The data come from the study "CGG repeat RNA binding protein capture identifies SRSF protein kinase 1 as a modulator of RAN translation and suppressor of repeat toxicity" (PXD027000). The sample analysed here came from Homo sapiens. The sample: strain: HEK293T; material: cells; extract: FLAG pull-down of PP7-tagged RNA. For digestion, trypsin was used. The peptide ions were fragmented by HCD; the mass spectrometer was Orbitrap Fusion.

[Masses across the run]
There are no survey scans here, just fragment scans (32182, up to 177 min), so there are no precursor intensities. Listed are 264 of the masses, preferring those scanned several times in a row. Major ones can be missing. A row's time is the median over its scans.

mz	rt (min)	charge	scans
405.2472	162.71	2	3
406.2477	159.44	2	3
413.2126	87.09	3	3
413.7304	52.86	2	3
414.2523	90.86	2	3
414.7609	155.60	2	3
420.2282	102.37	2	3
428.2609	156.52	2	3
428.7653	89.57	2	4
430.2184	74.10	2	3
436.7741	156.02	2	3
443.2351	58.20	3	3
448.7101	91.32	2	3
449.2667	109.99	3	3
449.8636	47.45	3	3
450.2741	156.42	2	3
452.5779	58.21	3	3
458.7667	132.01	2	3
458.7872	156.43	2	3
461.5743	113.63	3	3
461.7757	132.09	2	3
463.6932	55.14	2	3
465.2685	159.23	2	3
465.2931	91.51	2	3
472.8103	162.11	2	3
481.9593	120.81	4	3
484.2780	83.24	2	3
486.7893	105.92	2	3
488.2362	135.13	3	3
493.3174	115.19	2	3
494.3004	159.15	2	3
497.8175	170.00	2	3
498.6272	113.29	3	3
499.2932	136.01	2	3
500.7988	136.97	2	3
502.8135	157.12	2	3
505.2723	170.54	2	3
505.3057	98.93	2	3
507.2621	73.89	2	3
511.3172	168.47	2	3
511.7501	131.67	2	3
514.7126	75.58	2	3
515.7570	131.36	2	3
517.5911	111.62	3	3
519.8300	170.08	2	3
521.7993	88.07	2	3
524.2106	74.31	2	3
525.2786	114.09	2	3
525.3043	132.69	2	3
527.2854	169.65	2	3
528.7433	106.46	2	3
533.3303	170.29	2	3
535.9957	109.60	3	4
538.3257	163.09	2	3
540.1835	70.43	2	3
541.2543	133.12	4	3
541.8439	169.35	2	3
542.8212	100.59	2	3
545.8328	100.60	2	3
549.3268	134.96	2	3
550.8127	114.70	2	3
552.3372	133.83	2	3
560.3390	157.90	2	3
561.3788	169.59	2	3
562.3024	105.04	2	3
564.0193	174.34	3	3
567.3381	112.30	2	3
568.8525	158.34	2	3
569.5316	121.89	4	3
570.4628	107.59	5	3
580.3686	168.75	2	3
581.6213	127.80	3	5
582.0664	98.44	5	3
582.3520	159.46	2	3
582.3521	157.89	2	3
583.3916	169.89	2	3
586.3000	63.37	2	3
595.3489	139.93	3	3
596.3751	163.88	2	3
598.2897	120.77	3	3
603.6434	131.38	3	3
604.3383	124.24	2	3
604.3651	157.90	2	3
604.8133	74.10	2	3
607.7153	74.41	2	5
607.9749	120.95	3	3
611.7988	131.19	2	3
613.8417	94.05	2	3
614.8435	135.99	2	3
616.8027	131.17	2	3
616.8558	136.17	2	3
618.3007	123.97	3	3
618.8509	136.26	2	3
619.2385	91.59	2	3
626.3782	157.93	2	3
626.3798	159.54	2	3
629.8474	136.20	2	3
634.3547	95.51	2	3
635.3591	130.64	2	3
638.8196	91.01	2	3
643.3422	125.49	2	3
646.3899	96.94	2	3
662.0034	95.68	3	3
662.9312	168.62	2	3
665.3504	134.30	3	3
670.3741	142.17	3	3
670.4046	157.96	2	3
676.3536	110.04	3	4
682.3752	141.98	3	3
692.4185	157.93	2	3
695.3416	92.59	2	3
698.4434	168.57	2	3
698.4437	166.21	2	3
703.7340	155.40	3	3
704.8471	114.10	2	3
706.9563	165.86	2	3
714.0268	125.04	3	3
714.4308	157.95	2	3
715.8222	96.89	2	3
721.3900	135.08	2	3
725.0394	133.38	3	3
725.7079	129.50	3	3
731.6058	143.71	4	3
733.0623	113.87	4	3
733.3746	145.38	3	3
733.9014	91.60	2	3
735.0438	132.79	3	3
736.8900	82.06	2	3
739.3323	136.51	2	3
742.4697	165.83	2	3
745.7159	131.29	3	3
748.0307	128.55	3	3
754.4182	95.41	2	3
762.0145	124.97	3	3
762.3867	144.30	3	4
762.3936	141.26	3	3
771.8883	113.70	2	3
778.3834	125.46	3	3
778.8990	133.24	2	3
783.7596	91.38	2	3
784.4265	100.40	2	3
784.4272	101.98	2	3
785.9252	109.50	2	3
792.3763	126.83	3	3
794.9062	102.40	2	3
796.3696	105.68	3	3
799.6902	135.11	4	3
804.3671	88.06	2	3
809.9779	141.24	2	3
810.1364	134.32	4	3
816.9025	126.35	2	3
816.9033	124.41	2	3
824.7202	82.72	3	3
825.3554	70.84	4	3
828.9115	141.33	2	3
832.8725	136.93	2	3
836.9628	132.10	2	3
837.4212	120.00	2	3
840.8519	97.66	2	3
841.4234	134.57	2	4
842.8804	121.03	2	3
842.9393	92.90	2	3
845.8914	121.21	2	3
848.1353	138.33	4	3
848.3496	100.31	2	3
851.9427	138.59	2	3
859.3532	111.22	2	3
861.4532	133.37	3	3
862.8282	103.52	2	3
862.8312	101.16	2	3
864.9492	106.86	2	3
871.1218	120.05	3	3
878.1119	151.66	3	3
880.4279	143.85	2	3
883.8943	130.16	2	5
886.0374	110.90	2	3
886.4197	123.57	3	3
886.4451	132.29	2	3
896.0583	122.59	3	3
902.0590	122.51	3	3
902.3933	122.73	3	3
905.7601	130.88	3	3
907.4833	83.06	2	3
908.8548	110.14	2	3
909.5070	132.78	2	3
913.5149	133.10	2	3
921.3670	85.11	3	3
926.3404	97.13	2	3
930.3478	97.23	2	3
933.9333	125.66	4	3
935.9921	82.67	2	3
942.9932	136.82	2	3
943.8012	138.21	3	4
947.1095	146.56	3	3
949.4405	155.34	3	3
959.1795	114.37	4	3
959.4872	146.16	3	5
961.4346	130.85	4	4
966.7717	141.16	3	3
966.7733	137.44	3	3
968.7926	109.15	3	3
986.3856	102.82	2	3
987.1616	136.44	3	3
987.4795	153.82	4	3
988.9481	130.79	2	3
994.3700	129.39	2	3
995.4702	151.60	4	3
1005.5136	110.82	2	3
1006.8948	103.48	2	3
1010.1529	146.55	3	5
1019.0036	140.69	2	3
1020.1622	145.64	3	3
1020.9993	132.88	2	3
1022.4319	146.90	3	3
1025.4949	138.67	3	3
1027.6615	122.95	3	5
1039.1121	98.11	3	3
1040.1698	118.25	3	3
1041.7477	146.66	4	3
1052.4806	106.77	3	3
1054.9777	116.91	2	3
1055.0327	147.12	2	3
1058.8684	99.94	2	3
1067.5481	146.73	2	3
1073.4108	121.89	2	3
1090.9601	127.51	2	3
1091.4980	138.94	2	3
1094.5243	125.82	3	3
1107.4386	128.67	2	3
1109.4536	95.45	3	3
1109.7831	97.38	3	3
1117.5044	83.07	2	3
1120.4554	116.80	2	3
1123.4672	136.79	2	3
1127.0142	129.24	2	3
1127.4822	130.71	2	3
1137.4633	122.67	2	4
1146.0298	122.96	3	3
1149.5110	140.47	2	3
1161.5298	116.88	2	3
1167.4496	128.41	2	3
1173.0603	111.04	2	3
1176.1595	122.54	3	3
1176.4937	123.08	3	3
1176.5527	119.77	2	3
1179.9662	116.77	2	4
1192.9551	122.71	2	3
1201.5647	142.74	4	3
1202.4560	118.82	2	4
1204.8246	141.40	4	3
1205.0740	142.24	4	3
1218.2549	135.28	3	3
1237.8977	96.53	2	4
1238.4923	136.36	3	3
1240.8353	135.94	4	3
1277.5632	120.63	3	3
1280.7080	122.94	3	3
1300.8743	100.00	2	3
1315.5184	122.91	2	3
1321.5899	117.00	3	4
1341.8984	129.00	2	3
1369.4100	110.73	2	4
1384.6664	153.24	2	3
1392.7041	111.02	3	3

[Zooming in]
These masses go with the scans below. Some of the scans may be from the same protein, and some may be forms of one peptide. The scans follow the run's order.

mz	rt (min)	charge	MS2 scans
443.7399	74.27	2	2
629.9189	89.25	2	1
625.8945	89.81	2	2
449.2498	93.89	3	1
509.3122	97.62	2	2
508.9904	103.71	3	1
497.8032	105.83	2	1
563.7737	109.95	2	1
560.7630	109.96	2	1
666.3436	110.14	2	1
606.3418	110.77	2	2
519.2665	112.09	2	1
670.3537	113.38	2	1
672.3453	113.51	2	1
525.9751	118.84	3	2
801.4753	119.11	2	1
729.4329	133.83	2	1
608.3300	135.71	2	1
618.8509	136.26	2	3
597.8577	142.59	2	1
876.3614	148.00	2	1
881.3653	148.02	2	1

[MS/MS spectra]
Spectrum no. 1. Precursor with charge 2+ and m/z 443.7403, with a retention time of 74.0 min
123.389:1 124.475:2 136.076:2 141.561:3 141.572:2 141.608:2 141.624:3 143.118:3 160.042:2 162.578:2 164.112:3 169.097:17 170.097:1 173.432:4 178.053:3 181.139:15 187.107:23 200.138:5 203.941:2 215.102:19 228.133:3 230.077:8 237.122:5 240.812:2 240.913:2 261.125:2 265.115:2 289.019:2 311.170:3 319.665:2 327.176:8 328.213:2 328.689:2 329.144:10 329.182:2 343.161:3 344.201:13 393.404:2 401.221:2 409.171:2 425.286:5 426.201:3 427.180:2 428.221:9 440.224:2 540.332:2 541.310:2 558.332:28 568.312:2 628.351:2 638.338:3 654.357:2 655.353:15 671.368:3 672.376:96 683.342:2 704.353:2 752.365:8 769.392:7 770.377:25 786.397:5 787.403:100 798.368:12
Assignment: VDNLTYR(+6) [0.99]
Explained peaks: Imm-Y at 136.076, y1-17 at 164.112, y1 at 181.139, a2 at 187.107, NL-28 internal at 200.138, b2 at 215.102, NL internal at 228.133, DN internal at 230.077, NLT-18 internal at 311.170, y2-17 at 327.176, b3 at 329.144, NLT internal at 329.182, DNL internal at 343.161, y2 at 344.201, y3-17 at 428.221, y4-17 at 541.310, y4 at 558.332, y5-17 at 655.353, y5 at 672.376, y6-18 at 769.392, y6-17 at 770.377, y6 at 787.403

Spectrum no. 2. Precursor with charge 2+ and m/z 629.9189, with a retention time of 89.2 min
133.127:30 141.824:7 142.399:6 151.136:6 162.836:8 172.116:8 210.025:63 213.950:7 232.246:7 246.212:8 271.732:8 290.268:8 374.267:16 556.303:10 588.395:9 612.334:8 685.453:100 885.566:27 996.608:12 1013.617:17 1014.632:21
Assignment: LK(+4)QSLPPGLAVK(+4) [0.90]
Explained peaks: y1-18 at 133.127, y1 at 151.136, b2 at 246.212, b3 at 374.267, y6 at 588.395, y7 at 685.453, y9 at 885.566, y10-17 at 996.608, y10 at 1013.617

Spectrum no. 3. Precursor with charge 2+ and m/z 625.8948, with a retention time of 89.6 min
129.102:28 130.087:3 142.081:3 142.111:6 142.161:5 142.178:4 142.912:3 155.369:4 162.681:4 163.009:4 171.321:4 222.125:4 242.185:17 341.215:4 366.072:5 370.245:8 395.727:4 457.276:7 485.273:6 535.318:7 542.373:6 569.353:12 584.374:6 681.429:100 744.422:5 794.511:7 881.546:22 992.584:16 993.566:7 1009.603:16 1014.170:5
Assignment: LKQSLPPGLAVK [0.99]
Explained peaks: y1-18 at 129.102, y1-17 at 130.087, b2 at 242.185, y7^2+ at 341.215, b3 at 370.245, b4 at 457.276, y11^2+ at 569.353, y6 at 584.374, y7 at 681.429, y8 at 794.511, y9 at 881.546, y10-17 at 992.584, y10 at 1009.603

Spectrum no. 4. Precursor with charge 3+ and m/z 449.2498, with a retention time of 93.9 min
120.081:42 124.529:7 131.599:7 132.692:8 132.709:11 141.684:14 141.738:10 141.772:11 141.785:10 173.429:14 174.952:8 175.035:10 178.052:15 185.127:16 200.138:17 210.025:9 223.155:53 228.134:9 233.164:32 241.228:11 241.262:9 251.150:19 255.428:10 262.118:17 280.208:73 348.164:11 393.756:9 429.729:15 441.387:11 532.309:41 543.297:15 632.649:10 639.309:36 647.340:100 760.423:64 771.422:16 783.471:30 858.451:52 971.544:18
Assignment: LFNLSK(+4)EDDVR(+6) [0.99]
Explained peaks: Imm-F at 120.081, a2 at 233.164, y2 at 280.208, y7^2+ at 429.729, y9^2+ at 543.297, y5 at 639.309, y6 at 771.422, y7 at 858.451, y8 at 971.544

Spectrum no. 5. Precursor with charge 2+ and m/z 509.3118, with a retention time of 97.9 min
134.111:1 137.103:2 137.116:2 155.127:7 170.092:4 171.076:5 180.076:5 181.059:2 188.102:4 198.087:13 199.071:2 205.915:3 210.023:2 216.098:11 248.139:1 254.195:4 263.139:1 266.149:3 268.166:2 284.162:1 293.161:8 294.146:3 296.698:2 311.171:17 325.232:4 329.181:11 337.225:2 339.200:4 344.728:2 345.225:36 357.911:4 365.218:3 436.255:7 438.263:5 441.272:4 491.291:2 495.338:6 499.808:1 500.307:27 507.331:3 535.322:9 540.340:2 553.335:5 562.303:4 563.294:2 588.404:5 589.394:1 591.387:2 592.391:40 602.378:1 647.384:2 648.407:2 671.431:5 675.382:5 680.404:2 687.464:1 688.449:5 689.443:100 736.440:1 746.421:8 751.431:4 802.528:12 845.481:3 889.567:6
Assignment: QSLPPGLAVK(+8) [0.99]
Explained peaks: y1-18 at 137.116, y1 at 155.127, a2 at 188.102, b2-18 at 198.087, b2-17 at 199.071, b2 at 216.098, y2 at 254.195, PGL internal at 268.166, y6^2+ at 296.698, b3-18 at 311.171, y3 at 325.232, b3 at 329.181, PGLA internal at 339.200, y7^2+ at 345.225, LPPG internal at 365.218, PPGLA internal at 436.255, y5 at 495.338, parent-18^2+ at 500.307, PPGLAV internal at 535.322, b6-18 at 562.303, y6 at 592.391, b7-18 at 675.382, y7 at 689.443, b8-18 at 746.421, y8 at 802.528, b9-18 at 845.481, y9 at 889.567

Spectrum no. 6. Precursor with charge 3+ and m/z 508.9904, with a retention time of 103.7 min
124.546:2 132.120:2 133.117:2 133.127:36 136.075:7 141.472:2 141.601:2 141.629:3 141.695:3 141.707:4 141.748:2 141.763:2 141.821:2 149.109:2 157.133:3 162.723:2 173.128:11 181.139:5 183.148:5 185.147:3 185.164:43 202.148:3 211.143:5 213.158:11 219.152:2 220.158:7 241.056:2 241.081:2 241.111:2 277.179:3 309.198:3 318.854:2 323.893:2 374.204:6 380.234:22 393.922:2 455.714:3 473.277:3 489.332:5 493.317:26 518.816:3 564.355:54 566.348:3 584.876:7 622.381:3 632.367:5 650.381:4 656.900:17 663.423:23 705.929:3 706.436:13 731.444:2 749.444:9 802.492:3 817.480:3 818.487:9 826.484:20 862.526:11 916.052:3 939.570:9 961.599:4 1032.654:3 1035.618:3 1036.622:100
Assignment: IVGSK(+4)PLYVALAQR(+6) [0.90]
Explained peaks: Imm-Y at 136.075, y1 at 181.139, PL-28 internal at 183.148, a2 at 185.164, SK(+4)-18 internal at 202.148, PL internal at 211.143, b2 at 213.158, SK(+4) internal at 220.158, GSK(+4) internal at 277.179, y2 at 309.198, PLY internal at 374.204, y3 at 380.234, PLYV internal at 473.277, b5 at 489.332, y4 at 493.317, y9^2+ at 518.816, y5 at 564.355, y10^2+ at 584.876, y12^2+ at 656.900, y6 at 663.423, y13^2+ at 706.436, y7 at 826.484, b8 at 862.526, y8 at 939.570, b9 at 961.599, y9 at 1036.622

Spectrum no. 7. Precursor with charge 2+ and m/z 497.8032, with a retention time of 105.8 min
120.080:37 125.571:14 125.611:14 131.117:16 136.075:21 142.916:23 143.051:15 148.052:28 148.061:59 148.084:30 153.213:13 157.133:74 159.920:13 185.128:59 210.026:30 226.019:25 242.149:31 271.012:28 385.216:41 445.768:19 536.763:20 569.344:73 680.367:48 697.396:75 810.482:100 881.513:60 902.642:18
Assignment: LALQALTEK(+8) [0.99]
Explained peaks: a2 at 157.133, b2 at 185.128, LQ internal at 242.149, y3 at 385.216, y5 at 569.344, y6-17 at 680.367, y6 at 697.396, y7 at 810.482, y8 at 881.513

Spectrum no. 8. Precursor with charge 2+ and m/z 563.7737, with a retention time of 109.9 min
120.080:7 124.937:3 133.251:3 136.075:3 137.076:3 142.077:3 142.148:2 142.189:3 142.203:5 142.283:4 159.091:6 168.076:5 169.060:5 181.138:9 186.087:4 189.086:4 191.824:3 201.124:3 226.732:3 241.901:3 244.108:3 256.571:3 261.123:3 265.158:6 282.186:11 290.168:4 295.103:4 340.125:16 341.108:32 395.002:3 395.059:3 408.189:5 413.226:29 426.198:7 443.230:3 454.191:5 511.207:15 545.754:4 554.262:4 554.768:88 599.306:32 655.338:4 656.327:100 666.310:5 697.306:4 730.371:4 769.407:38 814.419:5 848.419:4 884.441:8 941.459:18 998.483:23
Assignment: QGGDLGWMTR(+6) [0.99]
Explained peaks: Imm-W at 159.091, b2-18 at 168.076, b2-17 at 169.060, y1 at 181.138, b2 at 186.087, GW internal at 244.108, y2-17 at 265.158, y2 at 282.186, b4-18 at 340.125, b4-17 at 341.108, y3 at 413.226, b5-17 at 454.191, b6-17 at 511.207, parent-18^2+ at 554.768, y4 at 599.306, y5 at 656.327, y6 at 769.407, y7 at 884.441, y8 at 941.459, y9 at 998.483

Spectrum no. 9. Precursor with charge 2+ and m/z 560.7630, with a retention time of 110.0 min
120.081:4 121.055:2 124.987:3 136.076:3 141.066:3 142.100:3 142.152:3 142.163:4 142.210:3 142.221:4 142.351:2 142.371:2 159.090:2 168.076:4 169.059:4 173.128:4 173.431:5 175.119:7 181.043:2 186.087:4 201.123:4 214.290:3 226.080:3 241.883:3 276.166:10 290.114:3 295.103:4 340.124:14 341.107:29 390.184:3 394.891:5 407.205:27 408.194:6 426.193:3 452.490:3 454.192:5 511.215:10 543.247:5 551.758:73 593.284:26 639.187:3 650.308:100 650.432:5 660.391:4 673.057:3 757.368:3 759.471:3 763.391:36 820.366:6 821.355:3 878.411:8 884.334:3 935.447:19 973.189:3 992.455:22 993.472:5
Compared with scan 8, this peptide measures about 6.02 Da lighter. Recurring here: that scan's b2. Shifted by that mass: that scan's y1 to 175.119, y2 to 276.166, y3 to 407.205, y4 to 593.284, y5 to 650.308.
Assignment: QGGDLGWMTR [0.99]
Explained peaks: Imm-W at 159.090, b2-18 at 168.076, b2-17 at 169.059, y1 at 175.119, b2 at 186.087, b3-17 at 226.080, y2 at 276.166, b4-18 at 340.124, b4-17 at 341.107, y3-17 at 390.184, y3 at 407.205, b5-17 at 454.192, b6-17 at 511.215, parent-18^2+ at 551.758, y4 at 593.284, y5 at 650.308, y6 at 763.391, y7 at 878.411, y8 at 935.447, y9 at 992.455

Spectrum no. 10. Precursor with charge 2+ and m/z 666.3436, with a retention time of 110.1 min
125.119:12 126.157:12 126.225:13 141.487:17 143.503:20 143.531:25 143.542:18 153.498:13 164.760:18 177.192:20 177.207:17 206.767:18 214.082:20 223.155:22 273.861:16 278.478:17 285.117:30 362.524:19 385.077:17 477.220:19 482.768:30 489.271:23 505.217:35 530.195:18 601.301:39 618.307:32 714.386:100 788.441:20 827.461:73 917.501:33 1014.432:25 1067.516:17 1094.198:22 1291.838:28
Assignment: FGYHIIMVEGR(+10) [0.75]; alternatively something unlisted [0.25]
Explained peaks: y8^2+ at 482.768, b4 at 505.217, y5 at 601.301, b5 at 618.307, y6 at 714.386, y7 at 827.461

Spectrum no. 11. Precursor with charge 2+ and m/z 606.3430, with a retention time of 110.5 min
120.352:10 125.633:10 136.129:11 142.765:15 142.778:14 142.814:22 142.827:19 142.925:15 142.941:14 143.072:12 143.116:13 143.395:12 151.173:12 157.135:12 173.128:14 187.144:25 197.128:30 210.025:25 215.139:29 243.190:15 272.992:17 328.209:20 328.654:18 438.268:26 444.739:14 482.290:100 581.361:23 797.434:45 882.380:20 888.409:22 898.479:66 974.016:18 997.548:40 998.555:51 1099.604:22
Assignment: ITVTSEVPFSK(+4) [0.99]
Explained peaks: a2 at 187.144, b2-18 at 197.128, b2 at 215.139, y4 at 482.290, y5 at 581.361, y7 at 797.434, y8 at 898.479, y9 at 997.548

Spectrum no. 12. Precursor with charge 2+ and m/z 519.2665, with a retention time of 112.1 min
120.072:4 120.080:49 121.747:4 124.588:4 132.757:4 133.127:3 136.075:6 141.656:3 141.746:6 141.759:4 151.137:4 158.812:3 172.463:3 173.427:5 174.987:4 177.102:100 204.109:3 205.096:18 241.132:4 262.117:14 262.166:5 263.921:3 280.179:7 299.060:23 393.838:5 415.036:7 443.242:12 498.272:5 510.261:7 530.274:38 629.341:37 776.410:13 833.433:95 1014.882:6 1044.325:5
Assignment: GFGFVSYEK(+4) [0.99]
Explained peaks: Imm-F at 120.080, y1-18 at 133.127, Imm-Y at 136.075, y1 at 151.137, a2 at 177.102, b2 at 205.096, b3 at 262.117, y2-18 at 262.166, y2 at 280.179, y3 at 443.242, parent-18^2+ at 510.261, y4 at 530.274, y5 at 629.341, y6 at 776.410, y7 at 833.433

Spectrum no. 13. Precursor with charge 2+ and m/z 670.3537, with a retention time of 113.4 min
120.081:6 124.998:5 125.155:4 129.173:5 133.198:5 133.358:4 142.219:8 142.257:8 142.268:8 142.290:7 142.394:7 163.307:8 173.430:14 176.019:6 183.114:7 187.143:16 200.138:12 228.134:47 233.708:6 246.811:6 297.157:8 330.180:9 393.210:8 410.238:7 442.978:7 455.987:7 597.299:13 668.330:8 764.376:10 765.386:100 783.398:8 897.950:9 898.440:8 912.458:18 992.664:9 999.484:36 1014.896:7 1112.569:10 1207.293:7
Assignment: LNISFPATGC(cam)QK(+4) [0.99]
Explained peaks: Imm-F at 120.081, a2 at 200.138, b2 at 228.134, b4-18 at 410.238, y5 at 597.299, y6 at 668.330, y7 at 765.386, y8 at 912.458, y9 at 999.484, y10 at 1112.569

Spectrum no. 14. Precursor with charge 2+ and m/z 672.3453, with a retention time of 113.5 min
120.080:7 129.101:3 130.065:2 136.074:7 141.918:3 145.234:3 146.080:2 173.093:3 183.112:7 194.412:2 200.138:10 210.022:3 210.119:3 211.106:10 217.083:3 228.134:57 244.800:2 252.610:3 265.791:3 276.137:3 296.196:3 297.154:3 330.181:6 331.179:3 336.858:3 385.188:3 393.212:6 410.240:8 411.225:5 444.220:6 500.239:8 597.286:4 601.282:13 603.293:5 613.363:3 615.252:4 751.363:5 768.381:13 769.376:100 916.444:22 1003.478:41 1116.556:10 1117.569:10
Relative to scan 13, this peptide measures about 3.98 Da heavier. Recurring here: that scan's b2. Shifted by that mass: scan 13's y5 to 601.282, y7 to 769.376, y8 to 916.444, y9 to 1003.478, y10 to 1116.556.
Assignment: LNISFPATGC(cam)QK(+8) [0.99]
Explained peaks: Imm-F at 120.080, AT internal at 173.093, a2 at 200.138, b2-17 at 211.106, b2 at 228.134, y7^2+ at 385.188, b4-18 at 410.240, b4-17 at 411.225, y4 at 500.239, y5 at 601.282, PATGC(cam)Q internal at 615.252, y7-18 at 751.363, y7 at 769.376, y8 at 916.444, y9 at 1003.478, y10 at 1116.556

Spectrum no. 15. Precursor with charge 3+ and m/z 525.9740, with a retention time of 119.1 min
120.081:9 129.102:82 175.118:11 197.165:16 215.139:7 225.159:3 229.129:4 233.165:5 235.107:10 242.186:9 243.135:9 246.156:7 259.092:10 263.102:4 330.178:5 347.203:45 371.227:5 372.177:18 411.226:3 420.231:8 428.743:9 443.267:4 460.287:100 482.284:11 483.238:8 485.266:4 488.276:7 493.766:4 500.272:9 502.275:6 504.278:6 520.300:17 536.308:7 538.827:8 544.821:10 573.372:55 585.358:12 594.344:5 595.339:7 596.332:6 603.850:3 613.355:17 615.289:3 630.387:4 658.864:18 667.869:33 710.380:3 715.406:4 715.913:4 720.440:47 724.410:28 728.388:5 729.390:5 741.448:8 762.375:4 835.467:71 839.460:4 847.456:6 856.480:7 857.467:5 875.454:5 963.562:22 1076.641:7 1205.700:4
Assignment: KIEEIKDFLLTAR [0.99]
Explained peaks: Imm-F at 120.081, y1 at 175.118, LT internal at 215.139, b2-17 at 225.159, y2-17 at 229.129, DF-28 internal at 235.107, b2 at 242.186, IE internal at 243.135, y2 at 246.156, EE internal at 259.092, DF internal at 263.102, y3-17 at 330.178, y3 at 347.203, b3 at 371.227, IEE internal at 372.177, b7-17^2+ at 420.231, b7^2+ at 428.743, y4 at 460.287, y8^2+ at 482.284, b8-17^2+ at 493.766, b4 at 500.272, b8^2+ at 502.275, IKDF internal at 504.278, parent-17^3+ at 520.300, y9^2+ at 538.827, y5 at 573.372, a5 at 585.358, y10-18^2+ at 594.344, b5-18 at 595.339, b5-17 at 596.332, b5 at 613.355, y11-18^2+ at 658.864, y11^2+ at 667.869, y12-18^2+ at 715.406, y12-18^2+ isotope at 715.913, y6 at 720.440, y12^2+ at 724.410, b6 at 741.448, y7 at 835.467, b7 at 856.480, y8 at 963.562, y9 at 1076.641

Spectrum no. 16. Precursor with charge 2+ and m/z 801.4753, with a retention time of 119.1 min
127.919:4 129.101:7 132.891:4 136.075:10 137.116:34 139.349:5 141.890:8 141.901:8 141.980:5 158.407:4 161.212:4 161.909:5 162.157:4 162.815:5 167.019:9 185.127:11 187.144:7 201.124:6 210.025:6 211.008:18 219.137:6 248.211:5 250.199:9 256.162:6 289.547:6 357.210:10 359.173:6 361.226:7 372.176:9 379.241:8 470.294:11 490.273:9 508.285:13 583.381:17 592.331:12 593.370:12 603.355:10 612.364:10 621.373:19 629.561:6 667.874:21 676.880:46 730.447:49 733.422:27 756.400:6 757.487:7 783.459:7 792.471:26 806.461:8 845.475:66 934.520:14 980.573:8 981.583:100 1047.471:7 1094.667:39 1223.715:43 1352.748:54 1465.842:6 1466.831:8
Assignment: K(+8)IEEIK(+8)DFLLTAR(+10) [0.99]
Explained peaks: y1 at 185.127, b2 at 250.199, y2 at 256.162, y3 at 357.210, b3-18 at 361.226, IEE internal at 372.176, b3 at 379.241, y4 at 470.294, b4-18 at 490.273, b4 at 508.285, y5 at 583.381, a5 at 593.370, b5-18 at 603.355, y10^2+ at 612.364, b5 at 621.373, y11-18^2+ at 667.874, y11^2+ at 676.880, y6 at 730.447, y12^2+ at 733.422, b6 at 757.487, parent-18^2+ at 792.471, y7 at 845.475, y8 at 981.583, y9 at 1094.667, y10 at 1223.715, y11 at 1352.748, y12 at 1465.842

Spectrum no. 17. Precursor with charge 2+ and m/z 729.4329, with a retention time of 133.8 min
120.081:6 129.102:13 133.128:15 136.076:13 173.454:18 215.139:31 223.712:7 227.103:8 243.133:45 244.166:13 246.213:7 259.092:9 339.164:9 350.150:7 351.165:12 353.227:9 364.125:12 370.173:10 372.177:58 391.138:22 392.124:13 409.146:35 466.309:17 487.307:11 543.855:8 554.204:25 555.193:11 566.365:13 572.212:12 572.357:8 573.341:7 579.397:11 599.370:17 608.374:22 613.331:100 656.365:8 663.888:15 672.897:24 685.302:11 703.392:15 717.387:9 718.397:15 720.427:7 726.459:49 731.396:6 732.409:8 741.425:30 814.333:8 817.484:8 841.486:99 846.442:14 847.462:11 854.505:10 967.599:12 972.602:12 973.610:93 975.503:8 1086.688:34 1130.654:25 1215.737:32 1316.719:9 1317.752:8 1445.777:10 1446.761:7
Assignment: IEEIK(+4)DFLLTAR(+6) [0.99]
Explained peaks: Imm-F at 120.081, a2 at 215.139, b2 at 243.133, IK(+4) internal at 246.213, EE internal at 259.092, y3 at 353.227, b3 at 372.177, y4 at 466.309, y8^2+ at 487.307, y9^2+ at 543.855, y5 at 579.397, b5-18 at 599.370, y10^2+ at 608.374, y11-18^2+ at 663.888, y11^2+ at 672.897, parent-18^2+ at 720.427, y6 at 726.459, b6 at 732.409, y7 at 841.486, y8 at 973.610, y9 at 1086.688, y10 at 1215.737

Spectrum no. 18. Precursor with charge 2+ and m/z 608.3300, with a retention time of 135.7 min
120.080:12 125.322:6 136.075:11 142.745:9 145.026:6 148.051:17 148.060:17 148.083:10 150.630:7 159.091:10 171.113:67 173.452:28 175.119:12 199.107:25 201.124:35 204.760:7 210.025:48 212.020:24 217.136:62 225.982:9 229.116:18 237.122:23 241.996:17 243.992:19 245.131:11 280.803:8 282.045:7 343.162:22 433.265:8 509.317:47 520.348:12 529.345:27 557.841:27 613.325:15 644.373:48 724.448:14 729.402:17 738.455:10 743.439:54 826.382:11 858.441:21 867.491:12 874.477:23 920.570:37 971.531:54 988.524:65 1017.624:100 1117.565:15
Assignment: MIIENFEALK(+8) [0.50]; alternatively something unlisted [0.50]
Explained peaks: Imm-F at 120.080, a2 at 217.136, b2 at 245.131, y6 at 729.402, y7 at 858.441, y8 at 971.531

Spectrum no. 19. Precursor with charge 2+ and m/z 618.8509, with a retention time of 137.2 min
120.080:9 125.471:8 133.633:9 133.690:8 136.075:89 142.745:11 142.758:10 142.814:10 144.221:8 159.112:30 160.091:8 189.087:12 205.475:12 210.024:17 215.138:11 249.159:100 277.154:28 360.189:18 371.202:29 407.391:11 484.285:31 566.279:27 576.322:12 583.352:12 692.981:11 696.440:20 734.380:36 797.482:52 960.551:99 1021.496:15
Assignment: YLYTLVITDK(+8) [0.99]
Explained peaks: Imm-Y at 136.075, TL internal at 215.138, a2 at 249.159, b2 at 277.154, y3 at 371.202, y4 at 484.285, y5 at 583.352, y6 at 696.440, y7 at 797.482, y8 at 960.551

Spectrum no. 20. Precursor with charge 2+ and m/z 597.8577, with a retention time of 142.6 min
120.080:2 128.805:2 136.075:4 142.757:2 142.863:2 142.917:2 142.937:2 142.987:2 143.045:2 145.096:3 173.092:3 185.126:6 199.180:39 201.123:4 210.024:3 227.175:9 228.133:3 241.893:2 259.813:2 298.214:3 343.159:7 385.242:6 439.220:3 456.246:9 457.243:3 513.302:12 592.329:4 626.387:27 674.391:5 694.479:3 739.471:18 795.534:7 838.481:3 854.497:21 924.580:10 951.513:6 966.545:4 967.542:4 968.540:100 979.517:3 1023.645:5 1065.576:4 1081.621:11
Assignment: IINDLLQSLR(+10) [0.99]
Explained peaks: y1 at 185.126, a2 at 199.180, SL internal at 201.123, b2 at 227.175, IN internal at 228.133, y2 at 298.214, IND internal at 343.159, y3 at 385.242, b4-17 at 439.220, b4 at 456.246, y4 at 513.302, y5 at 626.387, y6 at 739.471, y7 at 854.497, y8-17 at 951.513, y8 at 968.540, y9 at 1081.621

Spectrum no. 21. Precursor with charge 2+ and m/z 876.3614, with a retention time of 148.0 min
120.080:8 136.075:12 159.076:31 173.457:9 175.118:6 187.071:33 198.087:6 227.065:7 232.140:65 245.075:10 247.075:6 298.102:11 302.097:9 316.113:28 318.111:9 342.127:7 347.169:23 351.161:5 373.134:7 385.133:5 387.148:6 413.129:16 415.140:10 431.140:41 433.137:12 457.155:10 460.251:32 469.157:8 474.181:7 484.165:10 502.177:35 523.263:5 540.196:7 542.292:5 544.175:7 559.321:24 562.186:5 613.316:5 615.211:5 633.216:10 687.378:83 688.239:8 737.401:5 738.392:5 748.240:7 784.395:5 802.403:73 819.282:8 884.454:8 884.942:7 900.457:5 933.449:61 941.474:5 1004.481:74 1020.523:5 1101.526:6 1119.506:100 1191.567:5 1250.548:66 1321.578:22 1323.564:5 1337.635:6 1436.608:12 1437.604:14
Assignment: DAEDAMDAMDGAVLDGR [0.99]
Explained peaks: a2 at 159.076, y1 at 175.118, b2 at 187.071, ED-18 internal at 227.065, y2 at 232.140, ED internal at 245.075, MD internal at 247.075, b3-18 at 298.102, b3 at 316.113, DAM internal at 318.111, y3 at 347.169, AEDA internal at 387.148, b4-18 at 413.129, b4 at 431.140, DAMD internal at 433.137, y4 at 460.251, a5 at 474.181, b5-18 at 484.165, b5 at 502.177, y5-17 at 542.292, y5 at 559.321, b6-18 at 615.211, b6 at 633.216, y7 at 687.378, b7 at 748.240, y8-18 at 784.395, y8 at 802.403, b8 at 819.282, y9 at 933.449, y10 at 1004.481, y11 at 1119.506, y12 at 1250.548, y13 at 1321.578, y14 at 1436.608, y14 isotope at 1437.604

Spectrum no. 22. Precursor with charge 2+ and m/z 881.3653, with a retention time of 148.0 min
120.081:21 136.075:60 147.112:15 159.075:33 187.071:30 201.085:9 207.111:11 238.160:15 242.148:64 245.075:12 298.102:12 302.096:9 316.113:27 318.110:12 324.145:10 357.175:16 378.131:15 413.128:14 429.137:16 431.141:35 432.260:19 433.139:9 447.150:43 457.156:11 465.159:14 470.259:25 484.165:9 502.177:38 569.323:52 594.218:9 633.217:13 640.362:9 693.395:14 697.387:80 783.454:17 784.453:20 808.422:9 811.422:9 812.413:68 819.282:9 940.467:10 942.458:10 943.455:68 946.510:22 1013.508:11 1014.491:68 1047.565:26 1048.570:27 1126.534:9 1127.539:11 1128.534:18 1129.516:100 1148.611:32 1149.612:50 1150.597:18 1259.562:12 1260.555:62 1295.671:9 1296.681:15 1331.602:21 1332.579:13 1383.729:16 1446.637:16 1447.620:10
Compared with scan 21, the neutral mass is about 10.01 Da heavier. Shared peaks include scan 21's b2, b3, b4, b5, b6 and b8. Moved by the same mass: that scan's y2 to 242.148, y3 to 357.175, y4 to 470.259, y5 to 569.323, y7 to 697.387.
Assignment: DAEDAMDAMDGAVLDGR(+10) [0.99]
Explained peaks: a2 at 159.075, b2 at 187.071, AE internal at 201.085, y2 at 242.148, ED internal at 245.075, b3-18 at 298.102, b3 at 316.113, DAM internal at 318.110, y3 at 357.175, b4-18 at 413.128, b4 at 431.141, DAMD internal at 433.139, y4 at 470.259, b5-18 at 484.165, b5 at 502.177, y5 at 569.323, b6 at 633.217, y6 at 640.362, y7 at 697.387, y8 at 812.413, b8 at 819.282, y9 at 943.455, y10 at 1014.491, y11 at 1129.516, y12 at 1260.555, y13 at 1331.602

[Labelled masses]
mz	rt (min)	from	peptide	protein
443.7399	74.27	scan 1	VDNLTYR(+6)	SRSF2 (or a close relative)
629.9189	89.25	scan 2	LK(+4)QSLPPGLAVK(+4)	RPL38
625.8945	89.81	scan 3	LKQSLPPGLAVK	RPL38
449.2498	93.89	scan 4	LFNLSK(+4)EDDVR(+6)	RPS6
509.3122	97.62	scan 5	QSLPPGLAVK(+8)	RPL38
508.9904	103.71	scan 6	IVGSK(+4)PLYVALAQR(+6)	PABPC4
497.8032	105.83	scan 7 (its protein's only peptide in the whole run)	LALQALTEK(+8)	CKAP4 (rests on one peptide)
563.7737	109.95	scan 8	QGGDLGWMTR(+6)	PIN4
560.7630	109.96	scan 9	QGGDLGWMTR	PIN4
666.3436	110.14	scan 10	FGYHIIMVEGR(+10) (uncertain)	PIN4, if the peptide is right
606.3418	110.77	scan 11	ITVTSEVPFSK(+4)	RPL22
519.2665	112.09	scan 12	GFGFVSYEK(+4)	PABPC4
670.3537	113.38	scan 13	LNISFPATGC(cam)QK(+4)	RPS6
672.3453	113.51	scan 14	LNISFPATGC(cam)QK(+8)	RPS6
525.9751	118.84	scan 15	KIEEIKDFLLTAR	RPL38
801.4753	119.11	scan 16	K(+8)IEEIK(+8)DFLLTAR(+10)	RPL38
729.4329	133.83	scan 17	IEEIK(+4)DFLLTAR(+6)	RPL38
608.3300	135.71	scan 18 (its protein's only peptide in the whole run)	MIIENFEALK(+8) (only a guess)	RBM26, if the peptide is right (rests on one peptide)
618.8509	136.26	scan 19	YLYTLVITDK(+8)	RPL38
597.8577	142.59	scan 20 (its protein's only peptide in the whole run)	IINDLLQSLR(+10)	KHSRP (rests on one peptide)
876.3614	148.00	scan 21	DAEDAMDAMDGAVLDGR	SRSF2
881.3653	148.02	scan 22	DAEDAMDAMDGAVLDGR(+10)	SRSF2

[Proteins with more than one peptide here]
- Scans 1, 21 and 22: 2 peptides of Serine/arginine-rich splicing factor 2 (SRSF2, Q01130). These scans cover residues 18-24 and 67-83 of its 221 residues. 1 of the peptides could also come from a close relative.
- Scans 2, 3, 5, 15, 16, 17 and 19: 5 peptides of Large ribosomal subunit protein eL38 (RPL38, P63173). These scans cover residues 4-16, 41-50 and 56-67 of its 70 residues.
- Scans 4, 13 and 14: 2 peptides of Small ribosomal subunit protein eS6 (RPS6, P62753). These scans cover residues 3-14 and 144-154 of its 249 residues.
- Scans 6 and 12: 2 peptides of Polyadenylate-binding protein 4 (PABPC4, Q13310). These scans cover residues 232-240 and 357-370 of its 644 residues.